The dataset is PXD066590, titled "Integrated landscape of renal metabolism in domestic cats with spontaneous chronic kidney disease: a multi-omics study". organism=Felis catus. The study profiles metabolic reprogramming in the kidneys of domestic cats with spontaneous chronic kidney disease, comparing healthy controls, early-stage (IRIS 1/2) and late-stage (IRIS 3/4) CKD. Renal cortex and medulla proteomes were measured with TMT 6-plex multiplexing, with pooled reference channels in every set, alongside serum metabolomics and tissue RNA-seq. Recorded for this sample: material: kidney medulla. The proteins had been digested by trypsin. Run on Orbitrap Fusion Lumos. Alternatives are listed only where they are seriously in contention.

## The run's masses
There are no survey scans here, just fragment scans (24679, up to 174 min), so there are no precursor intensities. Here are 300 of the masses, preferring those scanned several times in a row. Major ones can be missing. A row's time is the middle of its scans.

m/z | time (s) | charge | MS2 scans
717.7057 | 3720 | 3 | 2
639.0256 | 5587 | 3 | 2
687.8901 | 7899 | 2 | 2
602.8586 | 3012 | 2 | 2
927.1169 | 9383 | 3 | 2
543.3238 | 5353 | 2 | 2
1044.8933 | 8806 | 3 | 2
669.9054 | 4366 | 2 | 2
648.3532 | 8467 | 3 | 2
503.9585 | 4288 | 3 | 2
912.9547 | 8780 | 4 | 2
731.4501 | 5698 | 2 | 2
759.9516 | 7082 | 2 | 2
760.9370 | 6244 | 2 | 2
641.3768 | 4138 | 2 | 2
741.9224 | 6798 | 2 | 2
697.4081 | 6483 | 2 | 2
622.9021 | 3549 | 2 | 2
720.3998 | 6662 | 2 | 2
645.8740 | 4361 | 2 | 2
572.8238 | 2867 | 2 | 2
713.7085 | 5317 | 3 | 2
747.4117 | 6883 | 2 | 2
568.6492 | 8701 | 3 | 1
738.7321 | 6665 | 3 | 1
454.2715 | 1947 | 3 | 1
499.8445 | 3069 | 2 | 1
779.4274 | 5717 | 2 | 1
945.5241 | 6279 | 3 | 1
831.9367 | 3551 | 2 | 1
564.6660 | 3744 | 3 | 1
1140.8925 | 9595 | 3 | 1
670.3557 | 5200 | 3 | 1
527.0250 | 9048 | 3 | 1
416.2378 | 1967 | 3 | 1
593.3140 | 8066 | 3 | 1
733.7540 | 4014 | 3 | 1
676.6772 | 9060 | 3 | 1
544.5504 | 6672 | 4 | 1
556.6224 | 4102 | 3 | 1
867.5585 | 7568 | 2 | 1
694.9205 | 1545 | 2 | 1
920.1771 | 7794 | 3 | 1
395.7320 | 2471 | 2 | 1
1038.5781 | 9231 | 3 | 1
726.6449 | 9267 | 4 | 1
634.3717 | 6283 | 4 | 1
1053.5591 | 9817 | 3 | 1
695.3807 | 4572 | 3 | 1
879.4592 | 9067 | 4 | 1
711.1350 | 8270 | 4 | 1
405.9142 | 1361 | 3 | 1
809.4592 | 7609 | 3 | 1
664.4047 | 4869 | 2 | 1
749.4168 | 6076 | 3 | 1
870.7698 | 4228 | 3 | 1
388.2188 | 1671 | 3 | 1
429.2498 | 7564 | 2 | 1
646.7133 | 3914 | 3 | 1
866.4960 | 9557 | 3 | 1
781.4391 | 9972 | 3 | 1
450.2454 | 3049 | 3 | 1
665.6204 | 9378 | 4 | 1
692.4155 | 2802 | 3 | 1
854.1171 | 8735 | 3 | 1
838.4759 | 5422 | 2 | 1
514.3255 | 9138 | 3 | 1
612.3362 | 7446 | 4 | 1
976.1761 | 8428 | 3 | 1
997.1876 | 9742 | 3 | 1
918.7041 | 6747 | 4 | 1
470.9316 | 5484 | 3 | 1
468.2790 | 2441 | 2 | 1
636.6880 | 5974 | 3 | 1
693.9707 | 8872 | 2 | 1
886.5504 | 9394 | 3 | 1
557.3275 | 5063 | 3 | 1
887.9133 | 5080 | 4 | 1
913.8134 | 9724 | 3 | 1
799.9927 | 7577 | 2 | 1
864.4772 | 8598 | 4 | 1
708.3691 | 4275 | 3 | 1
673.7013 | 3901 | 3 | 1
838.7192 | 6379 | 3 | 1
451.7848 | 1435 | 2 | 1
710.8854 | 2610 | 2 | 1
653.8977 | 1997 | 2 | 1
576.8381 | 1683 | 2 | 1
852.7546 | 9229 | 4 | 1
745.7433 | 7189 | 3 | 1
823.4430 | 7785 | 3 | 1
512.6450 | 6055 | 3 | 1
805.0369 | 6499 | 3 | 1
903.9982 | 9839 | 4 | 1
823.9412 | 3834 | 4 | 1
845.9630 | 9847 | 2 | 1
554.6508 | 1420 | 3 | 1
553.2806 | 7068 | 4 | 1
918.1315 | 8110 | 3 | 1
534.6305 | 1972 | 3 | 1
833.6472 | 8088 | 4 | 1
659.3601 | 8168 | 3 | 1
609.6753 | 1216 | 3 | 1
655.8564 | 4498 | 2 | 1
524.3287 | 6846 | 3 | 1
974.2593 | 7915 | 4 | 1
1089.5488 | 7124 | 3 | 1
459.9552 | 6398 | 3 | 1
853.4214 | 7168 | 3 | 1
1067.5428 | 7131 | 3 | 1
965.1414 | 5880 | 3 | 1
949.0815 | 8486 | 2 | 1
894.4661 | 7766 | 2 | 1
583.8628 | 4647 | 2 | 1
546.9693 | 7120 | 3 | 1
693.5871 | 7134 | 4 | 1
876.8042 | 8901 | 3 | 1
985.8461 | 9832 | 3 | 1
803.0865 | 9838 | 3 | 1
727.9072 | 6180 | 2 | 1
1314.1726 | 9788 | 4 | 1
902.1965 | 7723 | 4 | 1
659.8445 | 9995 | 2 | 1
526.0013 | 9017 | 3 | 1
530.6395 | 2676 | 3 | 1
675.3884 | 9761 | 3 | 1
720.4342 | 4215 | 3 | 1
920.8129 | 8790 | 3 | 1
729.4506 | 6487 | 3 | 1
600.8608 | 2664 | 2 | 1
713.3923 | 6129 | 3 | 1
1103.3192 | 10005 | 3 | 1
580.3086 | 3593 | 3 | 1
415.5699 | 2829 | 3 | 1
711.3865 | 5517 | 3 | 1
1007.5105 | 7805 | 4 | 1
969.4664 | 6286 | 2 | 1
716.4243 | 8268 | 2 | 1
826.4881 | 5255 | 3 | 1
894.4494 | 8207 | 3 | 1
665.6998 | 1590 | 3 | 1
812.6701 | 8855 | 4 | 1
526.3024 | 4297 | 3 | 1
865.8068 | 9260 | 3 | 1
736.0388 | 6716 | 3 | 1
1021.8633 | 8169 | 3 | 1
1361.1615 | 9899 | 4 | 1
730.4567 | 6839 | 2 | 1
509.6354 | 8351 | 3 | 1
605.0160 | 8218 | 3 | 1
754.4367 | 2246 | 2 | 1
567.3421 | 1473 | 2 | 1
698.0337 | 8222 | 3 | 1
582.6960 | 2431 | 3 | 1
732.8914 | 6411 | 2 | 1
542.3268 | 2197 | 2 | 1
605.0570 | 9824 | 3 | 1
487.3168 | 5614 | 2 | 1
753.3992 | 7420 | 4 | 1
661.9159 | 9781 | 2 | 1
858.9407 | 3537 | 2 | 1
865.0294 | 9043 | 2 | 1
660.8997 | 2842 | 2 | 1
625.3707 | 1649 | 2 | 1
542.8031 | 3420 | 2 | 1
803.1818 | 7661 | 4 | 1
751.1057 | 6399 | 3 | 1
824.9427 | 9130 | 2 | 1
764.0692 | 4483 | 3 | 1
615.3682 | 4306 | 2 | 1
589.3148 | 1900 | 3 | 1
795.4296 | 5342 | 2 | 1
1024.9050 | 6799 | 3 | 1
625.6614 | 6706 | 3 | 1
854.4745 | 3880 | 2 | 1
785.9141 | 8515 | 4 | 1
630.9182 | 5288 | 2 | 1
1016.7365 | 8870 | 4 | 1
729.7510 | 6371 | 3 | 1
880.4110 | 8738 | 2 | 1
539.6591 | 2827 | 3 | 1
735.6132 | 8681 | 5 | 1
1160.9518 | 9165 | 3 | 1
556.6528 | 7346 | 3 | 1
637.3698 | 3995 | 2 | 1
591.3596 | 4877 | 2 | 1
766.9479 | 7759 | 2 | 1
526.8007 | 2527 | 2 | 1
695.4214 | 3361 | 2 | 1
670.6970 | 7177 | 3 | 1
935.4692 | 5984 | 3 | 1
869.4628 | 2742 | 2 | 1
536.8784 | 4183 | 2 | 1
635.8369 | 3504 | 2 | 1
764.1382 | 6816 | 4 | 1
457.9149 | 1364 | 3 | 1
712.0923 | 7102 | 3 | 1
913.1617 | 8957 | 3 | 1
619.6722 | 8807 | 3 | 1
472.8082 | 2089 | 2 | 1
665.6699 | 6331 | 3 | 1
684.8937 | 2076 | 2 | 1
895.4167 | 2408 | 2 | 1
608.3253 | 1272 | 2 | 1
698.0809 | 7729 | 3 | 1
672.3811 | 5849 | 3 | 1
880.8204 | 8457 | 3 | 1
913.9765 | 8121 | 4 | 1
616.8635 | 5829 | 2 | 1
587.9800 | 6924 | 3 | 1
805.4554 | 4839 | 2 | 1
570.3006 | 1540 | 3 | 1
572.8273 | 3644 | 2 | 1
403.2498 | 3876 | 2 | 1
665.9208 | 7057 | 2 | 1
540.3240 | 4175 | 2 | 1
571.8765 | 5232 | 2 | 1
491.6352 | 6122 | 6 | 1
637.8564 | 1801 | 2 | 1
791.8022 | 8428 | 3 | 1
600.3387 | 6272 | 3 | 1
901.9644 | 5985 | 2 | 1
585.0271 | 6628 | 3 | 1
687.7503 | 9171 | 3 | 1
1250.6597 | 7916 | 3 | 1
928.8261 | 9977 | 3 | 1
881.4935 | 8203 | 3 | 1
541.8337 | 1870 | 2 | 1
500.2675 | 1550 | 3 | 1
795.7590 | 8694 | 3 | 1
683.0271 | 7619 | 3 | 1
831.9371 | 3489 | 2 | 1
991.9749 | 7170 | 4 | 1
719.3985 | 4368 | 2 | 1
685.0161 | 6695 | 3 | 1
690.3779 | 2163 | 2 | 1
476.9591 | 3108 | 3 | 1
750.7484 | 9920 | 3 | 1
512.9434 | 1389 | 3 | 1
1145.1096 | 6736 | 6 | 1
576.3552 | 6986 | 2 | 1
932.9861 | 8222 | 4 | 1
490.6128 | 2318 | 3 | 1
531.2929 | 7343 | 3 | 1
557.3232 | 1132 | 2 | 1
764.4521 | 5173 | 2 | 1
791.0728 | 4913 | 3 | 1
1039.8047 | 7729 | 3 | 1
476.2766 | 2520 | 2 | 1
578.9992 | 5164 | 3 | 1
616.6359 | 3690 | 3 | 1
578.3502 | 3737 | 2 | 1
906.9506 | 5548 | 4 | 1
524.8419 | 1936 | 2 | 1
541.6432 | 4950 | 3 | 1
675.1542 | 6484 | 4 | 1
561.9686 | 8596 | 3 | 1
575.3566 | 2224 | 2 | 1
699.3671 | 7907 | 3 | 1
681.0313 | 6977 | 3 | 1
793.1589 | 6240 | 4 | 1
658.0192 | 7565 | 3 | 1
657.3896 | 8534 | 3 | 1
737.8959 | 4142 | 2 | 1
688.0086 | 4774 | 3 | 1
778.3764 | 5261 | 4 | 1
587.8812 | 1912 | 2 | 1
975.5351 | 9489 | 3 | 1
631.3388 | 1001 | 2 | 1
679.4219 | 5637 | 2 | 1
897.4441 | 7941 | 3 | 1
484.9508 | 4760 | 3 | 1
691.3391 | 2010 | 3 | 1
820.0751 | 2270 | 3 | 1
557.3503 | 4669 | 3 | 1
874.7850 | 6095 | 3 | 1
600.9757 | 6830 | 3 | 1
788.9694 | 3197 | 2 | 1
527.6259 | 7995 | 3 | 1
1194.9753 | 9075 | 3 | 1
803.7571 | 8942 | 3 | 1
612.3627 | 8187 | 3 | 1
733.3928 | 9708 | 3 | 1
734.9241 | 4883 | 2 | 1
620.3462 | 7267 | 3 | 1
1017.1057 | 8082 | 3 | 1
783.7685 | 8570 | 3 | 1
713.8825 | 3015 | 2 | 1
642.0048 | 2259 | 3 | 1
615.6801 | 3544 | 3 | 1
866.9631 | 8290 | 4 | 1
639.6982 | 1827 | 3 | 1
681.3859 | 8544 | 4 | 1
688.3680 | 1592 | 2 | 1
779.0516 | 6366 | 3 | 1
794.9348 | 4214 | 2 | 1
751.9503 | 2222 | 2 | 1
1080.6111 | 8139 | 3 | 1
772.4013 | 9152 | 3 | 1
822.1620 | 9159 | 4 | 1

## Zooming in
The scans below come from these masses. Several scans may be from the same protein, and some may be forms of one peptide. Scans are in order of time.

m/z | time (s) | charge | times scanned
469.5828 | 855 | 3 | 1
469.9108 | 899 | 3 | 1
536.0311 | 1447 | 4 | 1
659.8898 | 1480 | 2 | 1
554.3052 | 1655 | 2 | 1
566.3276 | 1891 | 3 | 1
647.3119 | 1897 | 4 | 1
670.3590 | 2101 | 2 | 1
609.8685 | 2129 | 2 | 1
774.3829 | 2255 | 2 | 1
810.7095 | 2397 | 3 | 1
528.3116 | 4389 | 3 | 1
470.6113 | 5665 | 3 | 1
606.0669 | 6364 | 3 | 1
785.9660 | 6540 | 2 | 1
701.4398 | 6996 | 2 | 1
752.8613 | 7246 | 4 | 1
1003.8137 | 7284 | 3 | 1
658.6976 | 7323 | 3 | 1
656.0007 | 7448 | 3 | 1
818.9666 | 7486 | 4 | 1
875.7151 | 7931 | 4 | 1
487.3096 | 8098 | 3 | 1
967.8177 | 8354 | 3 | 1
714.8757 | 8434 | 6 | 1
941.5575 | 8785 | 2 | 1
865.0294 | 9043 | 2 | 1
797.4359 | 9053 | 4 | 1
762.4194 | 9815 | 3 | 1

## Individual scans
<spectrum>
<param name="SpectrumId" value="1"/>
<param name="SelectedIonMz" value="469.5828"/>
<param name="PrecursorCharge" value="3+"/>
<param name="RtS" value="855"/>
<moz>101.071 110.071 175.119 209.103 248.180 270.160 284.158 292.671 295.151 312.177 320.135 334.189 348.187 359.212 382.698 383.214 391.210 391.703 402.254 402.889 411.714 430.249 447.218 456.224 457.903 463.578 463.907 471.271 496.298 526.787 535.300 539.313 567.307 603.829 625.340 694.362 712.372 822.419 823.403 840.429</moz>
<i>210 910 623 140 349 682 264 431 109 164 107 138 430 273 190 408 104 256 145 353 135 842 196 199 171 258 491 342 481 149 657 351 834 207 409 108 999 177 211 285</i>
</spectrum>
Explained peaks: 175.119 y1, 312.177 y2, 383.214 y3, 496.298 y4, 625.340 y5, 712.372 y6, 840.429 y7, 359.212 b1, 430.249 b2, 567.307 b3, 284.158 b3^2, 348.187 b4^2, 391.703 b5^2, 456.224 b6^2, 295.151 y2-NH3, 694.362 y6-H2O, 822.419 y7-H2O, 823.403 y7-NH3, 411.714 y7-H2O^2, 382.698 b5-H2O^2, 447.218 b6-H2O^2, 402.254 a2, 539.313 a3, 463.578 precursor-H2O^3, 463.907 precursor-NH3^3, 209.103 int(AH), 101.071 immonium Q, 110.071 immonium H
Sequences that fit:
  (tmt)-EAHQSEIAHR	secure

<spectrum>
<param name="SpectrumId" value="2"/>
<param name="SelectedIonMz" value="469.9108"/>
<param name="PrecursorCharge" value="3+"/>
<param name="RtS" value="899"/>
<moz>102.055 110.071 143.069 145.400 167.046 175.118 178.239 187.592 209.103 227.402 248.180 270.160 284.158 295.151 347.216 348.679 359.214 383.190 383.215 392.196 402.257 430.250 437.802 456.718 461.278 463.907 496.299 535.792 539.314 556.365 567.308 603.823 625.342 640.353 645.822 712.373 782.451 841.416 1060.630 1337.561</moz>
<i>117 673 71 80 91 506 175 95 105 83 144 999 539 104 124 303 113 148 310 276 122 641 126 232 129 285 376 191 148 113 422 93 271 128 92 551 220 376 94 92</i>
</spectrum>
Relative to scan 1, this peptide measures about 0.98 Da heavier. Shared peaks include that scan's b2, b3, b3^2, y1, y3, y4, y5 and y6. Shifted by that mass, divided by the ion's charge: that scan's b4^2 to 348.679, b5^2 to 392.196, b6^2 to 456.718, y7 to 841.416.
Explained peaks: 175.118 y1, 383.215 y3, 496.299 y4, 625.342 y5, 712.373 y6, 841.416 y7, 359.214 b1, 430.250 b2, 567.308 b3, 284.158 b3^2, 348.679 b4^2, 392.196 b5^2, 456.718 b6^2, 295.151 y2-NH3, 383.190 b5-H2O^2, 402.257 a2, 539.314 a3, 463.907 precursor-H2O^3, 209.103 int(AH), 102.055 immonium E, 110.071 immonium H
Sequences that fit:
  (tmt)-EAHQ(deam)SEIAHR	secure

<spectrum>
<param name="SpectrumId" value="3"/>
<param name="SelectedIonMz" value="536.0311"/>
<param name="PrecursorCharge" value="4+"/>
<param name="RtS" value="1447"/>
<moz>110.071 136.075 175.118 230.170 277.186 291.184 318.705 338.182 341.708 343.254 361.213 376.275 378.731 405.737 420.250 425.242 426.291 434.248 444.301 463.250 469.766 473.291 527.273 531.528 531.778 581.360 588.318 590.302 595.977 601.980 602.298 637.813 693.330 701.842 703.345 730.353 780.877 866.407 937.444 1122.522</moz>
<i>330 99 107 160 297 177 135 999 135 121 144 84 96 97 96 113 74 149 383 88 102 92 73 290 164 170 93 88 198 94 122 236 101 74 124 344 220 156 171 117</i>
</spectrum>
Explained peaks: 175.118 y1, 338.182 y2, 405.737 y4^2, 463.250 y5^2, 602.298 y7^2, 637.813 y8^2, 701.842 y9^2, 730.353 y10^2, 780.877 y11^2, 343.254 b1, 444.301 b2, 581.360 b3, 291.184 b3^2, 341.708 b4^2, 434.248 b6^2, 469.766 b7^2, 601.980 b12^3, 693.330 y9-NH3^2, 426.291 b2-H2O, 361.213 b5-H2O^2, 425.242 b6-H2O^2, 531.528 precursor-H2O^4, 531.778 precursor-NH3^4, 473.291 int(DK(tmt)), 588.318 int(DDK(tmt)), 703.345 int(DDK(tmt)D), 110.071 immonium H, 136.075 immonium Y, 230.170 tag ion
Sequences that fit:
  (tmt)-ITHTGQAYDDK(tmt)DYR	secure

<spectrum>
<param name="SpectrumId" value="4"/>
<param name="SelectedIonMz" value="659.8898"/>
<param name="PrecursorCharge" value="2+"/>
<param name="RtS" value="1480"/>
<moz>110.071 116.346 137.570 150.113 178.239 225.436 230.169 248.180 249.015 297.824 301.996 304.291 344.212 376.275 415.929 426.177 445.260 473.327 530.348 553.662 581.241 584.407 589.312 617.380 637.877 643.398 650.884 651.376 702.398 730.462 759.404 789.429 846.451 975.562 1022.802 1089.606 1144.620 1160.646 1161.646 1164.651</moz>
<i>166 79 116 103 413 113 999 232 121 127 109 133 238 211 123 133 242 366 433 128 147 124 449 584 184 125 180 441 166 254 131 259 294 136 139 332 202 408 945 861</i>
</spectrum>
Explained peaks: 376.275 y1, 473.327 y2, 530.348 y3, 617.380 y4, 730.462 y5, 975.562 y8, 344.212 b1, 445.260 b2, 589.312 b4, 702.398 b5, 789.429 b6, 846.451 b7, 650.884 precursor-H2O^2, 651.376 precursor-NH3^2, 230.169 tag ion
Sequences that fit:
  (tmt)-NTGSISGPK(tmt)	secure

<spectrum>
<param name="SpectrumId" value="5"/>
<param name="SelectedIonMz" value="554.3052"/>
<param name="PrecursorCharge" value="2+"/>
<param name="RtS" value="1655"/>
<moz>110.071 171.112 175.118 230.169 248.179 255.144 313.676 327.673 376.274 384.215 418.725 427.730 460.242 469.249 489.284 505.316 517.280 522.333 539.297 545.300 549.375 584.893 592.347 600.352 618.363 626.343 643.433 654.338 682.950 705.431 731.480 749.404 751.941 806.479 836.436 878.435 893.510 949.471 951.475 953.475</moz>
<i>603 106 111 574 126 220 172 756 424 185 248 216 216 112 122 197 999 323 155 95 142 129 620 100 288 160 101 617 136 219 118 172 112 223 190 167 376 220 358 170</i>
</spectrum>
Explained peaks: 175.118 y1, 618.363 b4, 749.404 b5, 836.436 b6, 255.144 y2-NH3, 600.352 b4-H2O, 545.300 precursor-H2O^2, 230.169 tag ion
Sequences that fit:
  (tmt)-STLSMSPR	probable

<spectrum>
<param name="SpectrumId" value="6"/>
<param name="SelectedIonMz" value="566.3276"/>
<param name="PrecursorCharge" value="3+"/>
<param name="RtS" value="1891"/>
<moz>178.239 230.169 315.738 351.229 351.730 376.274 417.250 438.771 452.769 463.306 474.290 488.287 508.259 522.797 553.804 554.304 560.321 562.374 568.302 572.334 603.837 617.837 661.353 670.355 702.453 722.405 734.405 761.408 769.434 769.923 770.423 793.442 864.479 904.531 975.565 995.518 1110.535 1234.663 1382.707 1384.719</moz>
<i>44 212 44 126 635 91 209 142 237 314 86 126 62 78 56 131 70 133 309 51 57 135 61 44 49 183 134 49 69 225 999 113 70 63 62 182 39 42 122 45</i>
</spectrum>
Explained peaks: 376.274 y1, 463.306 y2, 562.374 y3, 722.405 y4, 793.442 y5, 864.479 y6, 995.518 y7, 702.453 b2, 351.730 b2^2, 417.250 b3^2, 904.531 b4, 452.769 b4^2, 975.565 b5, 488.287 b5^2, 568.302 b6^2, 1234.663 b7, 617.837 b7^2, 661.353 b8^2, 560.321 precursor-H2O^3, 230.169 tag ion
Sequences that fit:
  (tmt)-K(tmt)DMAAC(cam)VSK(tmt)	secure

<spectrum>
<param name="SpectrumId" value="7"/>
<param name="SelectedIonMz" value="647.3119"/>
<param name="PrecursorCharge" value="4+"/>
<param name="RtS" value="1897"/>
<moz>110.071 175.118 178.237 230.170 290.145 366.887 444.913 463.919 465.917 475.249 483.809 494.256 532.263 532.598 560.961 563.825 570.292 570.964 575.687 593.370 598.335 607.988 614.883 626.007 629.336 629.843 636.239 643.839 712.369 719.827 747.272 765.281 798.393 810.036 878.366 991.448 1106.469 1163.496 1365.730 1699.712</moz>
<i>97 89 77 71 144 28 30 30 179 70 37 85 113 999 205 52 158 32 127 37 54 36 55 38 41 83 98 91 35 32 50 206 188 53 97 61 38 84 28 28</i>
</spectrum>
Explained peaks: 175.118 y1, 290.145 y2, 636.239 y5, 765.281 y6, 878.366 y7, 991.448 y8, 1106.469 y9, 1163.496 y10, 483.809 b4^2, 563.825 b5^2, 643.839 b6^2, 712.369 b7^2, 475.249 b7^3, 494.256 b8^3, 798.393 b9^2, 532.598 b9^3, 570.292 b10^3, 607.988 b11^3, 747.272 y6-H2O, 110.071 immonium H, 230.170 tag ion
Sequences that fit:
  (tmt)-IHK(tmt)EC(cam)C(cam)HGDLLEC(cam)ADDR	secure

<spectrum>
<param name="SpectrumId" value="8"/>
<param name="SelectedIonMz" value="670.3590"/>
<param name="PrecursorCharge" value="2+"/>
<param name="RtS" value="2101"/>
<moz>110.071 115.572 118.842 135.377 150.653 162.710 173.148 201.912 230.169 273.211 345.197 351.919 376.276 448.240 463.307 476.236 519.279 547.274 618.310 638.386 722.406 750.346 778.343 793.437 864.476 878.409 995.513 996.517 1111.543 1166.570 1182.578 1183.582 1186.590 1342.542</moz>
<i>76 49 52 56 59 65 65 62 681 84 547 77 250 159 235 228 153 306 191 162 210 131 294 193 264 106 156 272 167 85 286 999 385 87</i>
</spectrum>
Against scan 6, this peptide measures about 357.26 Da lighter. Recurring here: scan 6's y1, y2, y4, y5, y6 and y7. Shifted by that mass: that scan's b2 to 345.197 (b1 here), b4 to 547.274 (b3 here), b5 to 618.310 (b4 here).
Explained peaks: 376.276 y1, 463.307 y2, 722.406 y4, 793.437 y5, 864.476 y6, 995.513 y7, 345.197 b1, 476.236 b2, 547.274 b3, 618.310 b4, 778.343 b5, 448.240 a2, 519.279 a3, 750.346 a5, 230.169 tag ion
Sequences that fit:
  (tmt)-DMAAC(cam)VSK(tmt)	secure

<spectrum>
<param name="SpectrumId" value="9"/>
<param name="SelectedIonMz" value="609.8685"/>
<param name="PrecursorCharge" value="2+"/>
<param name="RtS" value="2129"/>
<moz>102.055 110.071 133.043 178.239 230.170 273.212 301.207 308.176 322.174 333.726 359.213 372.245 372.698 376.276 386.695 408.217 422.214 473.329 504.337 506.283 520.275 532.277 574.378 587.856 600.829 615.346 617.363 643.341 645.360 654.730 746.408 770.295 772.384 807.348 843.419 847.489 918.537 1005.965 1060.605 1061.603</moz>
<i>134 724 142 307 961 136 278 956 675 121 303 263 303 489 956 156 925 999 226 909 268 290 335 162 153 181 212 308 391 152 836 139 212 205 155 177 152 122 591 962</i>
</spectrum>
Explained peaks: 376.276 y1, 473.329 y2, 574.378 y3, 847.489 y5, 918.537 y6, 301.207 b1, 372.245 b2, 532.277 b3, 645.360 b4, 746.408 b5, 273.212 a1, 617.363 a4, 133.043 immonium C(cam), 230.170 tag ion
Sequences that fit:
  (tmt)-AAC(cam)LTPK(tmt)	secure

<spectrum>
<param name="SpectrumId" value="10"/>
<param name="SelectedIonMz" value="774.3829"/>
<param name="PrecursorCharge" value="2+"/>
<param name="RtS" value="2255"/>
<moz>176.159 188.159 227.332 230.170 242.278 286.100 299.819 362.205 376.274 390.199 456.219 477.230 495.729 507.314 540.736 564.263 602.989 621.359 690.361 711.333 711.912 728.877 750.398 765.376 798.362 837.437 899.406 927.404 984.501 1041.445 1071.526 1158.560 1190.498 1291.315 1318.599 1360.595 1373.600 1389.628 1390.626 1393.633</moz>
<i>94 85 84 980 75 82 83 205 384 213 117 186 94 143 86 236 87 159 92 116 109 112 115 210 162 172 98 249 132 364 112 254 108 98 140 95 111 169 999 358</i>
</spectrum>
Explained peaks: 376.274 y1, 507.314 y2, 621.359 y3, 750.398 y4, 837.437 y5, 984.501 y6, 1071.526 y7, 1158.560 y8, 390.199 b1, 477.230 b2, 564.263 b3, 711.333 b4, 798.362 b5, 927.404 b6, 1041.445 b7, 362.205 a1, 899.406 a6, 765.376 precursor-H2O^2, 230.170 tag ion
Sequences that fit:
  (tmt)-C(cam)SSFSENMK(tmt)	secure

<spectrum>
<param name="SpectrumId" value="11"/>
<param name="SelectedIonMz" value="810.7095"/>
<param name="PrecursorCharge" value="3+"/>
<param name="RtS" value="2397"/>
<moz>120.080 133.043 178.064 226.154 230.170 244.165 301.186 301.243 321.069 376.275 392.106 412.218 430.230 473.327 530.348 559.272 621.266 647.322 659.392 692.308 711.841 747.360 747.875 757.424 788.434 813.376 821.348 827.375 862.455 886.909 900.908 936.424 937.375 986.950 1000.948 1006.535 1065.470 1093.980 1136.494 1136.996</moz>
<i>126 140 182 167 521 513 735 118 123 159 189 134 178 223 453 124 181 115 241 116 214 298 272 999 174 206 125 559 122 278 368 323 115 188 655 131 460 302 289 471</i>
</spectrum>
Explained peaks: 376.275 y1, 473.327 y2, 530.348 y3, 659.392 y4, 788.434 y5, 1006.535 y7, 862.455 y11^2, 321.069 b2, 392.106 b3, 133.043 a1, 120.080 immonium F, 230.170 tag ion
Sequences that fit:
  C(cam)C(cam)AAEDK(tmt)EAC(cam)FAEEGPK(tmt)	secure

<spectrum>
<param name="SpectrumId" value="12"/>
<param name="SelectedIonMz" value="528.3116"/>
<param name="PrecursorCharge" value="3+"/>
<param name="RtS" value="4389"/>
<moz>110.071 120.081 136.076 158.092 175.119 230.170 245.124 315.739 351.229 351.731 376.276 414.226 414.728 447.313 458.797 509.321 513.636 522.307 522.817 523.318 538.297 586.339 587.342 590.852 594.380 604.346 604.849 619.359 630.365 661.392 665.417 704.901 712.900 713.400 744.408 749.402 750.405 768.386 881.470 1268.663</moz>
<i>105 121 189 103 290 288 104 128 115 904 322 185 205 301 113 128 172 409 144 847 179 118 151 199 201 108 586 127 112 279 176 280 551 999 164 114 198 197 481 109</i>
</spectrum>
Explained peaks: 175.119 y1, 538.297 y4, 768.386 y6, 881.470 y7, 351.731 b2^2, 458.797 b4^2, 523.318 b5^2, 604.849 b6^2, 661.392 b7^2, 704.901 b8^2, 158.092 y1-NH3, 245.124 y2-NH3, 522.307 precursor-H2O^3, 136.076 immonium Y, 230.170 tag ion
Sequences that fit:
  (tmt)-K(tmt)DLTEYLSR	secure

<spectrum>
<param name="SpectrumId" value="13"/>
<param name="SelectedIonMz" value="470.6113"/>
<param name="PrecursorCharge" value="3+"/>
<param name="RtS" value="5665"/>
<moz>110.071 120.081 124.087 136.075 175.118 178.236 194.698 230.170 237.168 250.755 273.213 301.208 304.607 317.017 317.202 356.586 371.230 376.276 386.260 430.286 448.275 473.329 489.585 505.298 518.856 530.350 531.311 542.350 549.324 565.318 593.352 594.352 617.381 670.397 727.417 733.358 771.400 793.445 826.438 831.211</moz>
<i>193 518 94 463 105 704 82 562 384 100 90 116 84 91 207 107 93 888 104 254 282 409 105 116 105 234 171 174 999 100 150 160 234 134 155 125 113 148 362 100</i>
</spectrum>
Explained peaks: 376.276 y1, 473.329 y2, 237.168 y2^2, 530.350 y3, 617.381 y4, 301.208 b1, 448.275 b2, 549.324 b3, 793.445 b5, 531.311 b3-H2O, 273.213 a1, 120.081 immonium F, 230.170 tag ion
Sequences that fit:
  (tmt)-AFTPFSGPK(tmt)	secure

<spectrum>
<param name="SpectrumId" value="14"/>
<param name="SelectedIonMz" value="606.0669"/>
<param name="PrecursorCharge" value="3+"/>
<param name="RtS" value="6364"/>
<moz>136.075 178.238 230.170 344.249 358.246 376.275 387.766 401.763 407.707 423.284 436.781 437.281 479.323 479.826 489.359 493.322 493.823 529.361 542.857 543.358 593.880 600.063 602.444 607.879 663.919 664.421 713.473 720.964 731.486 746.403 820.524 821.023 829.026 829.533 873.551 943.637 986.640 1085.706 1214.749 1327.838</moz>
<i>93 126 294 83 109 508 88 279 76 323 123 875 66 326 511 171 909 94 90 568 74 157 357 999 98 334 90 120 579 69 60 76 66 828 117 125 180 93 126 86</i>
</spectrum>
Explained peaks: 376.275 y1, 489.359 y2, 602.444 y3, 731.486 y4, 943.637 y6, 358.246 b2^2, 401.763 b3^2, 873.551 b4, 437.281 b4^2, 986.640 b5, 493.823 b5^2, 1085.706 b6, 543.358 b6^2, 1214.749 b7, 607.879 b7^2, 1327.838 b8, 664.421 b8^2, 720.964 b9^2, 713.473 y4-H2O, 600.063 precursor-H2O^3, 230.170 tag ion
Sequences that fit:
  (tmt)-K(tmt)QSALVELLK(tmt)	secure

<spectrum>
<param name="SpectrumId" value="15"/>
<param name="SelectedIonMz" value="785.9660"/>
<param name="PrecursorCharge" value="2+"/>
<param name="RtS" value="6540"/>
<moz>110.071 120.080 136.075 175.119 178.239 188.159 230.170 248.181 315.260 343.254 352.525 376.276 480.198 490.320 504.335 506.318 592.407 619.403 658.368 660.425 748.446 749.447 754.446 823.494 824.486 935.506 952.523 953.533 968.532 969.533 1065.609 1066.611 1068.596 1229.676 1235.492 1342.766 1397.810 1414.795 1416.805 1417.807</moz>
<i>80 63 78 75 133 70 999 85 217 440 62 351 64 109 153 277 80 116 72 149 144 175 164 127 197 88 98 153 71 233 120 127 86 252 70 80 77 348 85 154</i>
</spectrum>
Explained peaks: 376.276 y1, 504.335 y2, 660.425 y4, 823.494 y5, 952.523 y6, 1065.609 y7, 343.254 b1, 506.318 b2, 619.403 b3, 748.446 b4, 968.532 b6, 935.506 y6-NH3, 315.260 a1, 136.075 immonium Y, 230.170 tag ion, 1066.611 y7+i
Sequences that fit:
  (tmt)-LYIEYGVQK(tmt)	secure

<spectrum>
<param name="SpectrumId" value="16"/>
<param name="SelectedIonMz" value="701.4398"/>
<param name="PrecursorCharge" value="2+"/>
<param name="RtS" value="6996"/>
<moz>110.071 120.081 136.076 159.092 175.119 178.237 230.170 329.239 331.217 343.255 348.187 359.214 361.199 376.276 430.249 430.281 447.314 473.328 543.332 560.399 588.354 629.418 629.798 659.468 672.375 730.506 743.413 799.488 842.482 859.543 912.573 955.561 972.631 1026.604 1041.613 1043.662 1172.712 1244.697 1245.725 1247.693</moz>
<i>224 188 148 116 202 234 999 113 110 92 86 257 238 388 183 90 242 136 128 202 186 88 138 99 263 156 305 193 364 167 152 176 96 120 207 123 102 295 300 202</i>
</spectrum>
Explained peaks: 376.276 y1, 447.314 y2, 560.399 y3, 659.468 y4, 730.506 y5, 859.543 y6, 430.281 y6^2, 972.631 y7, 1043.662 y8, 359.214 b1, 430.249 b2, 543.332 b3, 672.375 b4, 743.413 b5, 842.482 b6, 955.561 b7, 1026.604 b8, 331.217 a1, 230.170 tag ion
Sequences that fit:
  (tmt)-EALEAVLAK(tmt)	secure

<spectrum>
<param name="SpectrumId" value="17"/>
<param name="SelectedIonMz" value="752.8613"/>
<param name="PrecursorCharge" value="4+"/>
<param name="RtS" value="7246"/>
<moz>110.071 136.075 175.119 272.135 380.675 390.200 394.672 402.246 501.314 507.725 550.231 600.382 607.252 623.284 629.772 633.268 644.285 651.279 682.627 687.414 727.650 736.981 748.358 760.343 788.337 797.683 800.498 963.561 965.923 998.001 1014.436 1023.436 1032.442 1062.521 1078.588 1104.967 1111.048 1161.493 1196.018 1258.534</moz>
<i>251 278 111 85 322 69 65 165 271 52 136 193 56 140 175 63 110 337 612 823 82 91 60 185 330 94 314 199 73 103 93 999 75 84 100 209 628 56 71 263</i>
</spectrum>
Explained peaks: 175.119 y1, 402.246 y3, 501.314 y4, 600.382 y5, 687.414 y6, 800.498 y7, 963.561 y8, 1078.588 y9, 998.001 y17^2, 1062.521 y18^2, 1111.048 y19^2, 390.200 b1, 550.231 b2, 651.279 b3, 788.337 b4, 394.672 b4^2, 1014.436 b6, 507.725 b6^2, 965.923 b14^2, 644.285 b14^3, 1023.436 b15^2, 682.627 b15^3, 1104.967 b16^2, 736.981 b16^3, 272.135 y2-NH3, 633.268 b3-H2O, 1196.018 b18-H2O^2, 623.284 a3, 760.343 a4, 748.358 precursor-H2O^4, 110.071 immonium H, 136.075 immonium Y
Sequences that fit:
  (tmt)-C(cam)C(cam)THPEAERLSC(cam)AEDYLSVVLNR	secure

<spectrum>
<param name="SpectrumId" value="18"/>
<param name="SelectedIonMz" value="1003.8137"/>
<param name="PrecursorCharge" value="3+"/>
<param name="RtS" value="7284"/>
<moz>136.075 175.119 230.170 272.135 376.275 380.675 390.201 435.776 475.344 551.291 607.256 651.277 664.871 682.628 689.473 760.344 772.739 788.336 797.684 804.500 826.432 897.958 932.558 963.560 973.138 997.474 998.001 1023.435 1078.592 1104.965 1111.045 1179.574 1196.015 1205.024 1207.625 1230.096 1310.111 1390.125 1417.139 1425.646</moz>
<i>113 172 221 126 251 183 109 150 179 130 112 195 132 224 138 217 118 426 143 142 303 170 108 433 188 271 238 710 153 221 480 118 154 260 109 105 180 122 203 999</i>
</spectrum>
Explained peaks: 175.119 y1, 963.560 y8, 1078.592 y9, 1207.625 y10, 897.958 y15^2, 998.001 y17^2, 1111.045 y19^2, 1179.574 y20^2, 1230.096 y21^2, 1310.111 y22^2, 390.201 b1, 651.277 b3, 788.336 b4, 1023.435 b15^2, 1104.965 b16^2, 1205.024 b18^2, 272.135 y2-NH3, 1196.015 b18-H2O^2, 760.344 a4, 997.474 precursor-H2O^3, 136.075 immonium Y, 230.170 tag ion
Sequences that fit:
  (tmt)-C(cam)C(cam)THPEAERLSC(cam)AEDYLSVVLNR with an M+1 precursor	secure

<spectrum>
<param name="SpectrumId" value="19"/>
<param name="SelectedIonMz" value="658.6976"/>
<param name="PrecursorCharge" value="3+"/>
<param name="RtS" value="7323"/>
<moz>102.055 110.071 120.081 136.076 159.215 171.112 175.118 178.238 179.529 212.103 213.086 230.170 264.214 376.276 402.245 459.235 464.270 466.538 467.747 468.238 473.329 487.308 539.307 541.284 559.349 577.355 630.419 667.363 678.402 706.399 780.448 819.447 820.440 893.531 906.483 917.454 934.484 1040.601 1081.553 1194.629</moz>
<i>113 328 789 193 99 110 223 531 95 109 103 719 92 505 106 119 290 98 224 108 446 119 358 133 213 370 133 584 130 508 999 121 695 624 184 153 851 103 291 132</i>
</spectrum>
Explained peaks: 175.118 y1, 402.245 y3, 539.307 y4, 667.363 y5, 780.448 y6, 893.531 y7, 1040.601 y8, 464.270 b2, 577.355 b3, 706.399 b4, 820.440 b5, 934.484 b6, 1081.553 b7, 1194.629 b8, 559.349 b3-H2O, 917.454 b6-NH3, 678.402 a4, 906.483 a6, 102.055 immonium E, 110.071 immonium H, 120.081 immonium F, 230.170 tag ion
Sequences that fit:
  (tmt)-FSLENNFLLQHNIR	secure

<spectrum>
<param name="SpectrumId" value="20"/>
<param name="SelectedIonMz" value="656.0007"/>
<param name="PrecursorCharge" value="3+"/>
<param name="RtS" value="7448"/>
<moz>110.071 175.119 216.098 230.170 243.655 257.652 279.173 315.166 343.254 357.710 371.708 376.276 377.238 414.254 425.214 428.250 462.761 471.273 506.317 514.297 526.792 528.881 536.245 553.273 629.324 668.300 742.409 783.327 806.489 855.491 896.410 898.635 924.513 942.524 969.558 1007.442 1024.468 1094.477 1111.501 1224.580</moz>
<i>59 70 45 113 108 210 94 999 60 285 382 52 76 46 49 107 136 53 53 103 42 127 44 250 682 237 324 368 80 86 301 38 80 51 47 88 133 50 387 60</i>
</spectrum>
Explained peaks: 175.119 y1, 425.214 y3, 553.273 y4, 668.300 y5, 783.327 y6, 896.410 y7, 1024.468 y8, 1111.501 y9, 1224.580 y10, 377.238 b1, 514.297 b2, 257.652 b2^2, 629.324 b3, 315.166 b3^2, 742.409 b4, 371.708 b4^2, 855.491 b5, 428.250 b5^2, 942.524 b6, 536.245 y4-NH3, 1007.442 y8-NH3, 1094.477 y9-NH3, 924.513 b6-H2O, 462.761 b6-H2O^2, 526.792 b7-H2O^2, 216.098 int(SQ), 110.071 immonium H, 230.170 tag ion
Sequences that fit:
  (tmt)-FHDLLSQLDDQYSR	secure

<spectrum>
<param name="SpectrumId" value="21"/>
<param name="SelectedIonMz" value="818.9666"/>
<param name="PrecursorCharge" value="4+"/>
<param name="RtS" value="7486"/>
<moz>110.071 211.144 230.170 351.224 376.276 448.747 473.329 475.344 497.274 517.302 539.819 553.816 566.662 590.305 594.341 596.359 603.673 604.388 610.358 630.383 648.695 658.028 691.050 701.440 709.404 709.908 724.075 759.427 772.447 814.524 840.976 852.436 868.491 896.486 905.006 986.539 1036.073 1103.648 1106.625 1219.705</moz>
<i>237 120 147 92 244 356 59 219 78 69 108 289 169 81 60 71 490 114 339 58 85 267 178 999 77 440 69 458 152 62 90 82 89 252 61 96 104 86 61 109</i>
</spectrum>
Explained peaks: 376.276 y1, 475.344 y2, 604.388 y3, 701.440 y4, 351.224 y4^2, 814.524 y5, 1103.648 y8, 517.302 b3, 630.383 b4, 759.427 b5, 896.486 b6, 448.747 b6^2, 497.274 b7^2, 1106.625 b8, 553.816 b8^2, 1219.705 b9, 610.358 b9^2, 772.447 b12^2, 840.976 b13^2, 905.006 b14^2, 603.673 b14^3, 986.539 b15^2, 658.028 b15^3, 1036.073 b16^2, 691.050 b16^3, 724.075 b17^3, 868.491 a6, 211.144 int(PL), 590.305 int(PVQHQ), 110.071 immonium H, 230.170 tag ion
Sequences that fit:
  (tmt)-MVGLEHPLIPVQHQYVVTSTIPEVK(tmt)	secure

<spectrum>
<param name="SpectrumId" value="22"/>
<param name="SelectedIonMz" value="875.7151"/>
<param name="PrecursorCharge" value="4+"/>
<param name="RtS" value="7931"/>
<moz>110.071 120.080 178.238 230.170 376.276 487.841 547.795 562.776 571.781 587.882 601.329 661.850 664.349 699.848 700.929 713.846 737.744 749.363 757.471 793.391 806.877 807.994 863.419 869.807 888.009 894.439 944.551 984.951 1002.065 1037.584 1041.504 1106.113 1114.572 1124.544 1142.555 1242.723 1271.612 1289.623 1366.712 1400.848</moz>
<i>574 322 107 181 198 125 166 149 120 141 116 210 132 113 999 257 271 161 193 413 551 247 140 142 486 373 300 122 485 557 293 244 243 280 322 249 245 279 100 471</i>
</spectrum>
Explained peaks: 376.276 y1, 487.841 y4^2, 587.882 y6^2, 1400.848 y8, 700.929 y8^2, 757.471 y9^2, 807.994 y10^2, 888.009 y11^2, 944.551 y12^2, 1002.065 y13^2, 1037.584 y14^2, 1106.113 y15^2, 737.744 y15^3, 664.349 b4, 793.391 b5, 894.439 b6, 1041.504 b7, 1142.555 b8, 1289.623 b9, 713.846 b10^2, 749.363 b11^2, 806.877 b12^2, 863.419 b13^2, 1124.544 b8-H2O, 1271.612 b9-H2O, 984.951 b15-H2O^2, 110.071 immonium H, 120.080 immonium F, 230.170 tag ion
Sequences that fit:
  (tmt)-EFSAETFTFHADLC(cam)TLPEAEK(tmt)QIK(tmt)	secure

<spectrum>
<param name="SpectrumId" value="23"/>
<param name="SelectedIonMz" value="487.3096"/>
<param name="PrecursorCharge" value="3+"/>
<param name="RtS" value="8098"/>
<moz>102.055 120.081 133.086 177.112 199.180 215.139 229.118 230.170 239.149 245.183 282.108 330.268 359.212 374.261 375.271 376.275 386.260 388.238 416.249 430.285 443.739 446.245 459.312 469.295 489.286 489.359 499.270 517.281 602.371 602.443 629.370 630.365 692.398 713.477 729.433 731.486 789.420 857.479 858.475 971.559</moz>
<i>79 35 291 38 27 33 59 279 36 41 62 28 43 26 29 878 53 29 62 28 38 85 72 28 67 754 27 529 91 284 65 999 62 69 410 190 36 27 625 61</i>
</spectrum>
Compared with scan 14, this peptide measures about 356.27 Da lighter. Shared peaks include scan 14's y1, y2, y3 and y4. Moved by the same mass: that scan's b4 to 517.281 (b3 here), b5 to 630.365 (b4 here), b6 to 729.433 (b5 here), b7 to 858.475 (b6 here), b8 to 971.559 (b7 here).
Explained peaks: 376.275 y1, 489.359 y2, 245.183 y2^2, 602.443 y3, 731.486 y4, 359.212 b1, 446.245 b2, 517.281 b3, 630.365 b4, 729.433 b5, 858.475 b6, 971.559 b7, 713.477 y4-H2O, 499.270 b3-H2O, 489.286 a3, 602.371 a4, 229.118 int(VE), 102.055 immonium E, 230.170 tag ion
Sequences that fit:
  (tmt)-Q(deam)SALVELLK(tmt)	secure

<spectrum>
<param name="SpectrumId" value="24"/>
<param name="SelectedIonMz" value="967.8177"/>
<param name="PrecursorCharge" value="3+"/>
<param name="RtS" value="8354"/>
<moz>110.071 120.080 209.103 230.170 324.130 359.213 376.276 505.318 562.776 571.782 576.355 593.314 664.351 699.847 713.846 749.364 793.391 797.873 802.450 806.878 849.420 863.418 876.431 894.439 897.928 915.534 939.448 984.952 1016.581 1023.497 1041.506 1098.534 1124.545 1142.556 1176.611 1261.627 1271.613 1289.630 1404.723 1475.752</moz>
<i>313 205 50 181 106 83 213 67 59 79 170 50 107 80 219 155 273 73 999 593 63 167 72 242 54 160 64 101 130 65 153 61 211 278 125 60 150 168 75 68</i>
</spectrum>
Relative to scan 22, the neutral mass is about 598.40 Da lighter. Recurring here: that scan's b7, b8, b9, b10^2, b11^2, b12^2, b13^2 and y1. Shifted by that mass: scan 22's y8 to 802.450 (y5 here).
Explained peaks: 376.276 y1, 505.318 y2, 576.355 y3, 802.450 y5, 915.534 y6, 1016.581 y7, 1176.611 y8, 1404.723 y10, 1475.752 y11, 359.213 b1, 593.314 b3, 664.351 b4, 793.391 b5, 894.439 b6, 1041.506 b7, 1142.556 b8, 1289.630 b9, 713.846 b10^2, 749.364 b11^2, 806.878 b12^2, 863.418 b13^2, 876.431 b6-H2O, 1023.497 b7-H2O, 1124.545 b8-H2O, 1271.613 b9-H2O, 797.873 b12-H2O^2, 984.952 b15-H2O^2, 1261.627 a9, 209.103 int(HA), 324.130 int(HAD), 110.071 immonium H, 120.080 immonium F, 230.170 tag ion
Sequences that fit:
  (tmt)-EFSAETFTFHADLC(cam)TLPEAEK(tmt)	secure

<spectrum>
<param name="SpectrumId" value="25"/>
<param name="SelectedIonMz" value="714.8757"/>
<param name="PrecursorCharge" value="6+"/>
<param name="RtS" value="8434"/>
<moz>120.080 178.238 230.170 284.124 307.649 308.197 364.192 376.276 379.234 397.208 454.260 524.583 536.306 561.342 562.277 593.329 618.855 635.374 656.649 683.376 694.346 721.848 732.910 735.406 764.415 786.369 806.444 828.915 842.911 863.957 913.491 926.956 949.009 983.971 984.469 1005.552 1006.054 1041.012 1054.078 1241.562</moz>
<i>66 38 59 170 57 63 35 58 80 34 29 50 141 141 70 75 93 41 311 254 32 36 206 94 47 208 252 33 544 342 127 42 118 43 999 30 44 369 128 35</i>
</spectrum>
Explained peaks: 376.276 y1, 536.306 y2, 635.374 y3, 764.415 y4, 561.342 y5^2, 618.855 y6^2, 683.376 y7^2, 732.910 y8^2, 806.444 y9^2, 863.957 y10^2, 913.491 y11^2, 949.009 y12^2, 1005.552 y13^2, 1054.078 y14^2, 735.406 y15^3, 454.260 b2, 307.649 b3^2, 364.192 b4^2, 721.848 b10^2, 786.369 b11^2, 524.583 b11^3, 842.911 b12^2, 562.277 b12^3, 926.956 b14^2, 984.469 b15^2, 656.649 b15^3, 1041.012 b16^2, 694.346 b16^3, 284.124 int(PAD), 308.197 int(LPP), 379.234 int(PPLA), 397.208 int(LPAD), 593.329 int(PPLAVD), 120.080 immonium F, 230.170 tag ion, 1006.054 y13^2+i
Sequences that fit:
  (tmt)-SHC(cam)ISEVERDELPADLPPLAVDFVEDK(tmt)EVC(cam)K(tmt)	secure

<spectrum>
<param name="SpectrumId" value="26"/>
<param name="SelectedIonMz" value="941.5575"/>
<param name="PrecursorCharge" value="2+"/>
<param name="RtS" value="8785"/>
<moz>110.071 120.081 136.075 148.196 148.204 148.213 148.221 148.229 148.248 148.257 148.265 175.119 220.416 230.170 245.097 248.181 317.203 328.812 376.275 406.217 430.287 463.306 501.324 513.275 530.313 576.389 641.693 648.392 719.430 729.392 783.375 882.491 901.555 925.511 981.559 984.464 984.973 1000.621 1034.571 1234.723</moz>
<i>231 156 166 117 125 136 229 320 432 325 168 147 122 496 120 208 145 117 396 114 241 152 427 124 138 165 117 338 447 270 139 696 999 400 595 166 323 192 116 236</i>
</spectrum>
Explained peaks: 376.275 y1, 463.306 y2, 576.389 y3, 901.555 y6, 1000.621 y7, 1234.723 y9, 317.203 b1, 430.287 b2, 501.324 b3, 648.392 b4, 719.430 b5, 882.491 b6, 981.559 b7, 120.081 immonium F, 136.075 immonium Y, 230.170 tag ion
Sequences that fit:
  (tmt)-SLAFAYVPVELSK(tmt)	secure

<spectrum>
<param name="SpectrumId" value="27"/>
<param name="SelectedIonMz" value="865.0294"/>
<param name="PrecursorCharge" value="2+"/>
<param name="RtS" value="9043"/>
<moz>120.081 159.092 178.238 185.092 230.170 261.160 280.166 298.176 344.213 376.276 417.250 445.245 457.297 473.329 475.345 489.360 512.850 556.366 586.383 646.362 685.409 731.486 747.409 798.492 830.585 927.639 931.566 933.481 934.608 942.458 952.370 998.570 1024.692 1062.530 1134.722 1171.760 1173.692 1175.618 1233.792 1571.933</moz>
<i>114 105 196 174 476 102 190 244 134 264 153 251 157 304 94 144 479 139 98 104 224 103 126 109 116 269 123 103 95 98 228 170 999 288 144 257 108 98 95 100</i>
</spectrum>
Explained peaks: 376.276 y1, 489.360 y2, 731.486 y4, 931.566 y6, 1173.692 y8, 344.213 b1, 457.297 b2, 556.366 b3, 685.409 b4, 798.492 b5, 998.570 b7, 230.170 tag ion
Sequences that fit:
  (tmt)-NLVELAELELK(tmt)	secure

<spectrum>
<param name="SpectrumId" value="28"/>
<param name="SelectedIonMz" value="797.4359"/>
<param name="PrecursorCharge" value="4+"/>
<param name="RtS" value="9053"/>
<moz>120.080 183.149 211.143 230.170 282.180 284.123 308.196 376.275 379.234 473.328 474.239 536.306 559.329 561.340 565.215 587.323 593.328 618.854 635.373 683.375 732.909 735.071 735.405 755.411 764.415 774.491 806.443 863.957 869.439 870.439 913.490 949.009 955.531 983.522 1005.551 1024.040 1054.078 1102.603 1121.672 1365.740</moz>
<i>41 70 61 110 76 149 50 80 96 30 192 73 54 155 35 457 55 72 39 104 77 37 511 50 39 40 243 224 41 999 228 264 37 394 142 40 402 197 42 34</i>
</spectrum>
Against scan 25, this peptide measures about 1097.50 Da lighter. Recurring here: scan 25's y8^2, y9^2, y10^2, y11^2, y12^2, y13^2, y14^2 and y15^3.
Explained peaks: 376.275 y1, 536.306 y2, 635.373 y3, 764.415 y4, 1121.672 y5, 561.340 y5^2, 618.854 y6^2, 1365.740 y7, 683.375 y7^2, 732.909 y8^2, 806.443 y9^2, 863.957 y10^2, 913.490 y11^2, 949.009 y12^2, 1005.551 y13^2, 1054.078 y14^2, 1102.603 y15^2, 735.405 y15^3, 474.239 b2, 587.323 b3, 755.411 b5, 870.439 b6, 983.522 b7, 559.329 a3, 955.531 a7, 183.149 int(LP-CO), 211.143 int(LP), 282.180 int(LPA), 284.123 int(PAD), 308.196 int(LPP), 379.234 int(PPLA), 593.328 int(PPLAVD), 120.080 immonium F, 230.170 tag ion
Sequences that fit:
  (tmt)-DELPADLPPLAVDFVEDK(tmt)EVC(cam)K(tmt)	secure

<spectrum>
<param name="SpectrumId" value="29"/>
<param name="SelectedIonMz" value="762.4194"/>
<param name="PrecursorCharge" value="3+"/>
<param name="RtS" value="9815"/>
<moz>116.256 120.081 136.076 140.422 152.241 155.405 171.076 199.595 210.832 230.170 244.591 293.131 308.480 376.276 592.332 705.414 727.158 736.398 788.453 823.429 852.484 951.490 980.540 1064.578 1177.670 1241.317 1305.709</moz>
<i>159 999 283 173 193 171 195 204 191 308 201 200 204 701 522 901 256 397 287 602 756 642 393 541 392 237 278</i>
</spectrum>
Explained peaks: 736.398 y6, 823.429 y7, 951.490 y8, 1064.578 y9, 1177.670 y10, 1305.709 y11, 592.332 b3, 705.414 b4, 852.484 b5, 980.540 b6, 120.081 immonium F, 230.170 tag ion
Sequences that fit:
  (tmt)-TFNLFQQLIQSSFVVER	secure

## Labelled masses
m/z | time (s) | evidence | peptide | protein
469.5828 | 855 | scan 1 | (tmt)-EAHQSEIAHR | ALB
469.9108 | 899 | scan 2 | (tmt)-EAHQ(deam)SEIAHR | ALB
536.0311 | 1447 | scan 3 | (tmt)-ITHTGQAYDDK(tmt)DYR | NDUFS6
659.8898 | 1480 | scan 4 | (tmt)-NTGSISGPK(tmt) | SLC12A1
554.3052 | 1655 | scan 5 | (tmt)-STLSMSPR | PPP1R1A
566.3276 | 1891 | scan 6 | (tmt)-K(tmt)DMAAC(cam)VSK(tmt) | Serotransferrin (A0ABI7XZV6)
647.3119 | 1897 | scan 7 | (tmt)-IHK(tmt)EC(cam)C(cam)HGDLLEC(cam)ADDR | ALB
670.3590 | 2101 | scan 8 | (tmt)-DMAAC(cam)VSK(tmt) | Serotransferrin (A0ABI7XZV6)
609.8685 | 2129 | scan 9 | (tmt)-AAC(cam)LTPK(tmt) | ALB
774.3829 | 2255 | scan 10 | (tmt)-C(cam)SSFSENMK(tmt) | Serotransferrin (A0ABI7XZV6)
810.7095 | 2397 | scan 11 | C(cam)C(cam)AAEDK(tmt)EAC(cam)FAEEGPK(tmt) | ALB
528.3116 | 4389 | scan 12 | (tmt)-K(tmt)DLTEYLSR | HNRNPDL
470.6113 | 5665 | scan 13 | (tmt)-AFTPFSGPK(tmt) | PEPD
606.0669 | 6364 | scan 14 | (tmt)-K(tmt)QSALVELLK(tmt) | ALB
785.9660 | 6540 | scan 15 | (tmt)-LYIEYGVQK(tmt) | IL1RAP
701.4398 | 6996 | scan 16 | (tmt)-EALEAVLAK(tmt) | FCSK
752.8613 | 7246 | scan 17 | (tmt)-C(cam)C(cam)THPEAERLSC(cam)AEDYLSVVLNR | ALB
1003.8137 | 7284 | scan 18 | (tmt)-C(cam)C(cam)THPEAERLSC(cam)AEDYLSVVLNR with an M+1 precursor | ALB
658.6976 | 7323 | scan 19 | (tmt)-FSLENNFLLQHNIR | STAT1
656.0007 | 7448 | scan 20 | (tmt)-FHDLLSQLDDQYSR | STAT1
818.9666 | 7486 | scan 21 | (tmt)-MVGLEHPLIPVQHQYVVTSTIPEVK(tmt) | DMGDH
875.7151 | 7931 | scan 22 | (tmt)-EFSAETFTFHADLC(cam)TLPEAEK(tmt)QIK(tmt) | ALB
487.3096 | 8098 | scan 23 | (tmt)-Q(deam)SALVELLK(tmt) | ALB
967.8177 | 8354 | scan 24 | (tmt)-EFSAETFTFHADLC(cam)TLPEAEK(tmt) | ALB
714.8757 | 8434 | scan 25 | (tmt)-SHC(cam)ISEVERDELPADLPPLAVDFVEDK(tmt)EVC(cam)K(tmt) | ALB
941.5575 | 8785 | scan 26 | (tmt)-SLAFAYVPVELSK(tmt) | DMGDH
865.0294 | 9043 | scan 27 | (tmt)-NLVELAELELK(tmt) | SNX6
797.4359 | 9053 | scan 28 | (tmt)-DELPADLPPLAVDFVEDK(tmt)EVC(cam)K(tmt) | ALB
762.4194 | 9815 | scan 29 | (tmt)-TFNLFQQLIQSSFVVER | STAT1

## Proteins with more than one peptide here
- Scans 1, 2, 7, 9, 11, 14, 17, 18, 22, 23, 24, 25 and 28: 11 peptides of Albumin (ALB, P49064). These scans cover residues 25-34, 199-205, 265-281, 311-341, 461-483, 525-558 and 582-598 of its 608 residues.
- Scans 6, 8 and 10: 3 peptides of Serotransferrin (TF, A0ABI7XZV6). These scans cover residues 39-47 and 620-628 of its 708 residues.
- Scans 19, 20 and 29: 3 peptides of Signal transducer and activator of transcription (STAT1, A0ABI7ZKF4). These scans cover residues 192-219 and 440-456 of its 885 residues.
- Scans 21 and 26: 2 peptides of Dimethylglycine dehydrogenase (DMGDH, A0ABI7YBQ1). These scans cover residues 256-280 and 810-822 of its 864 residues.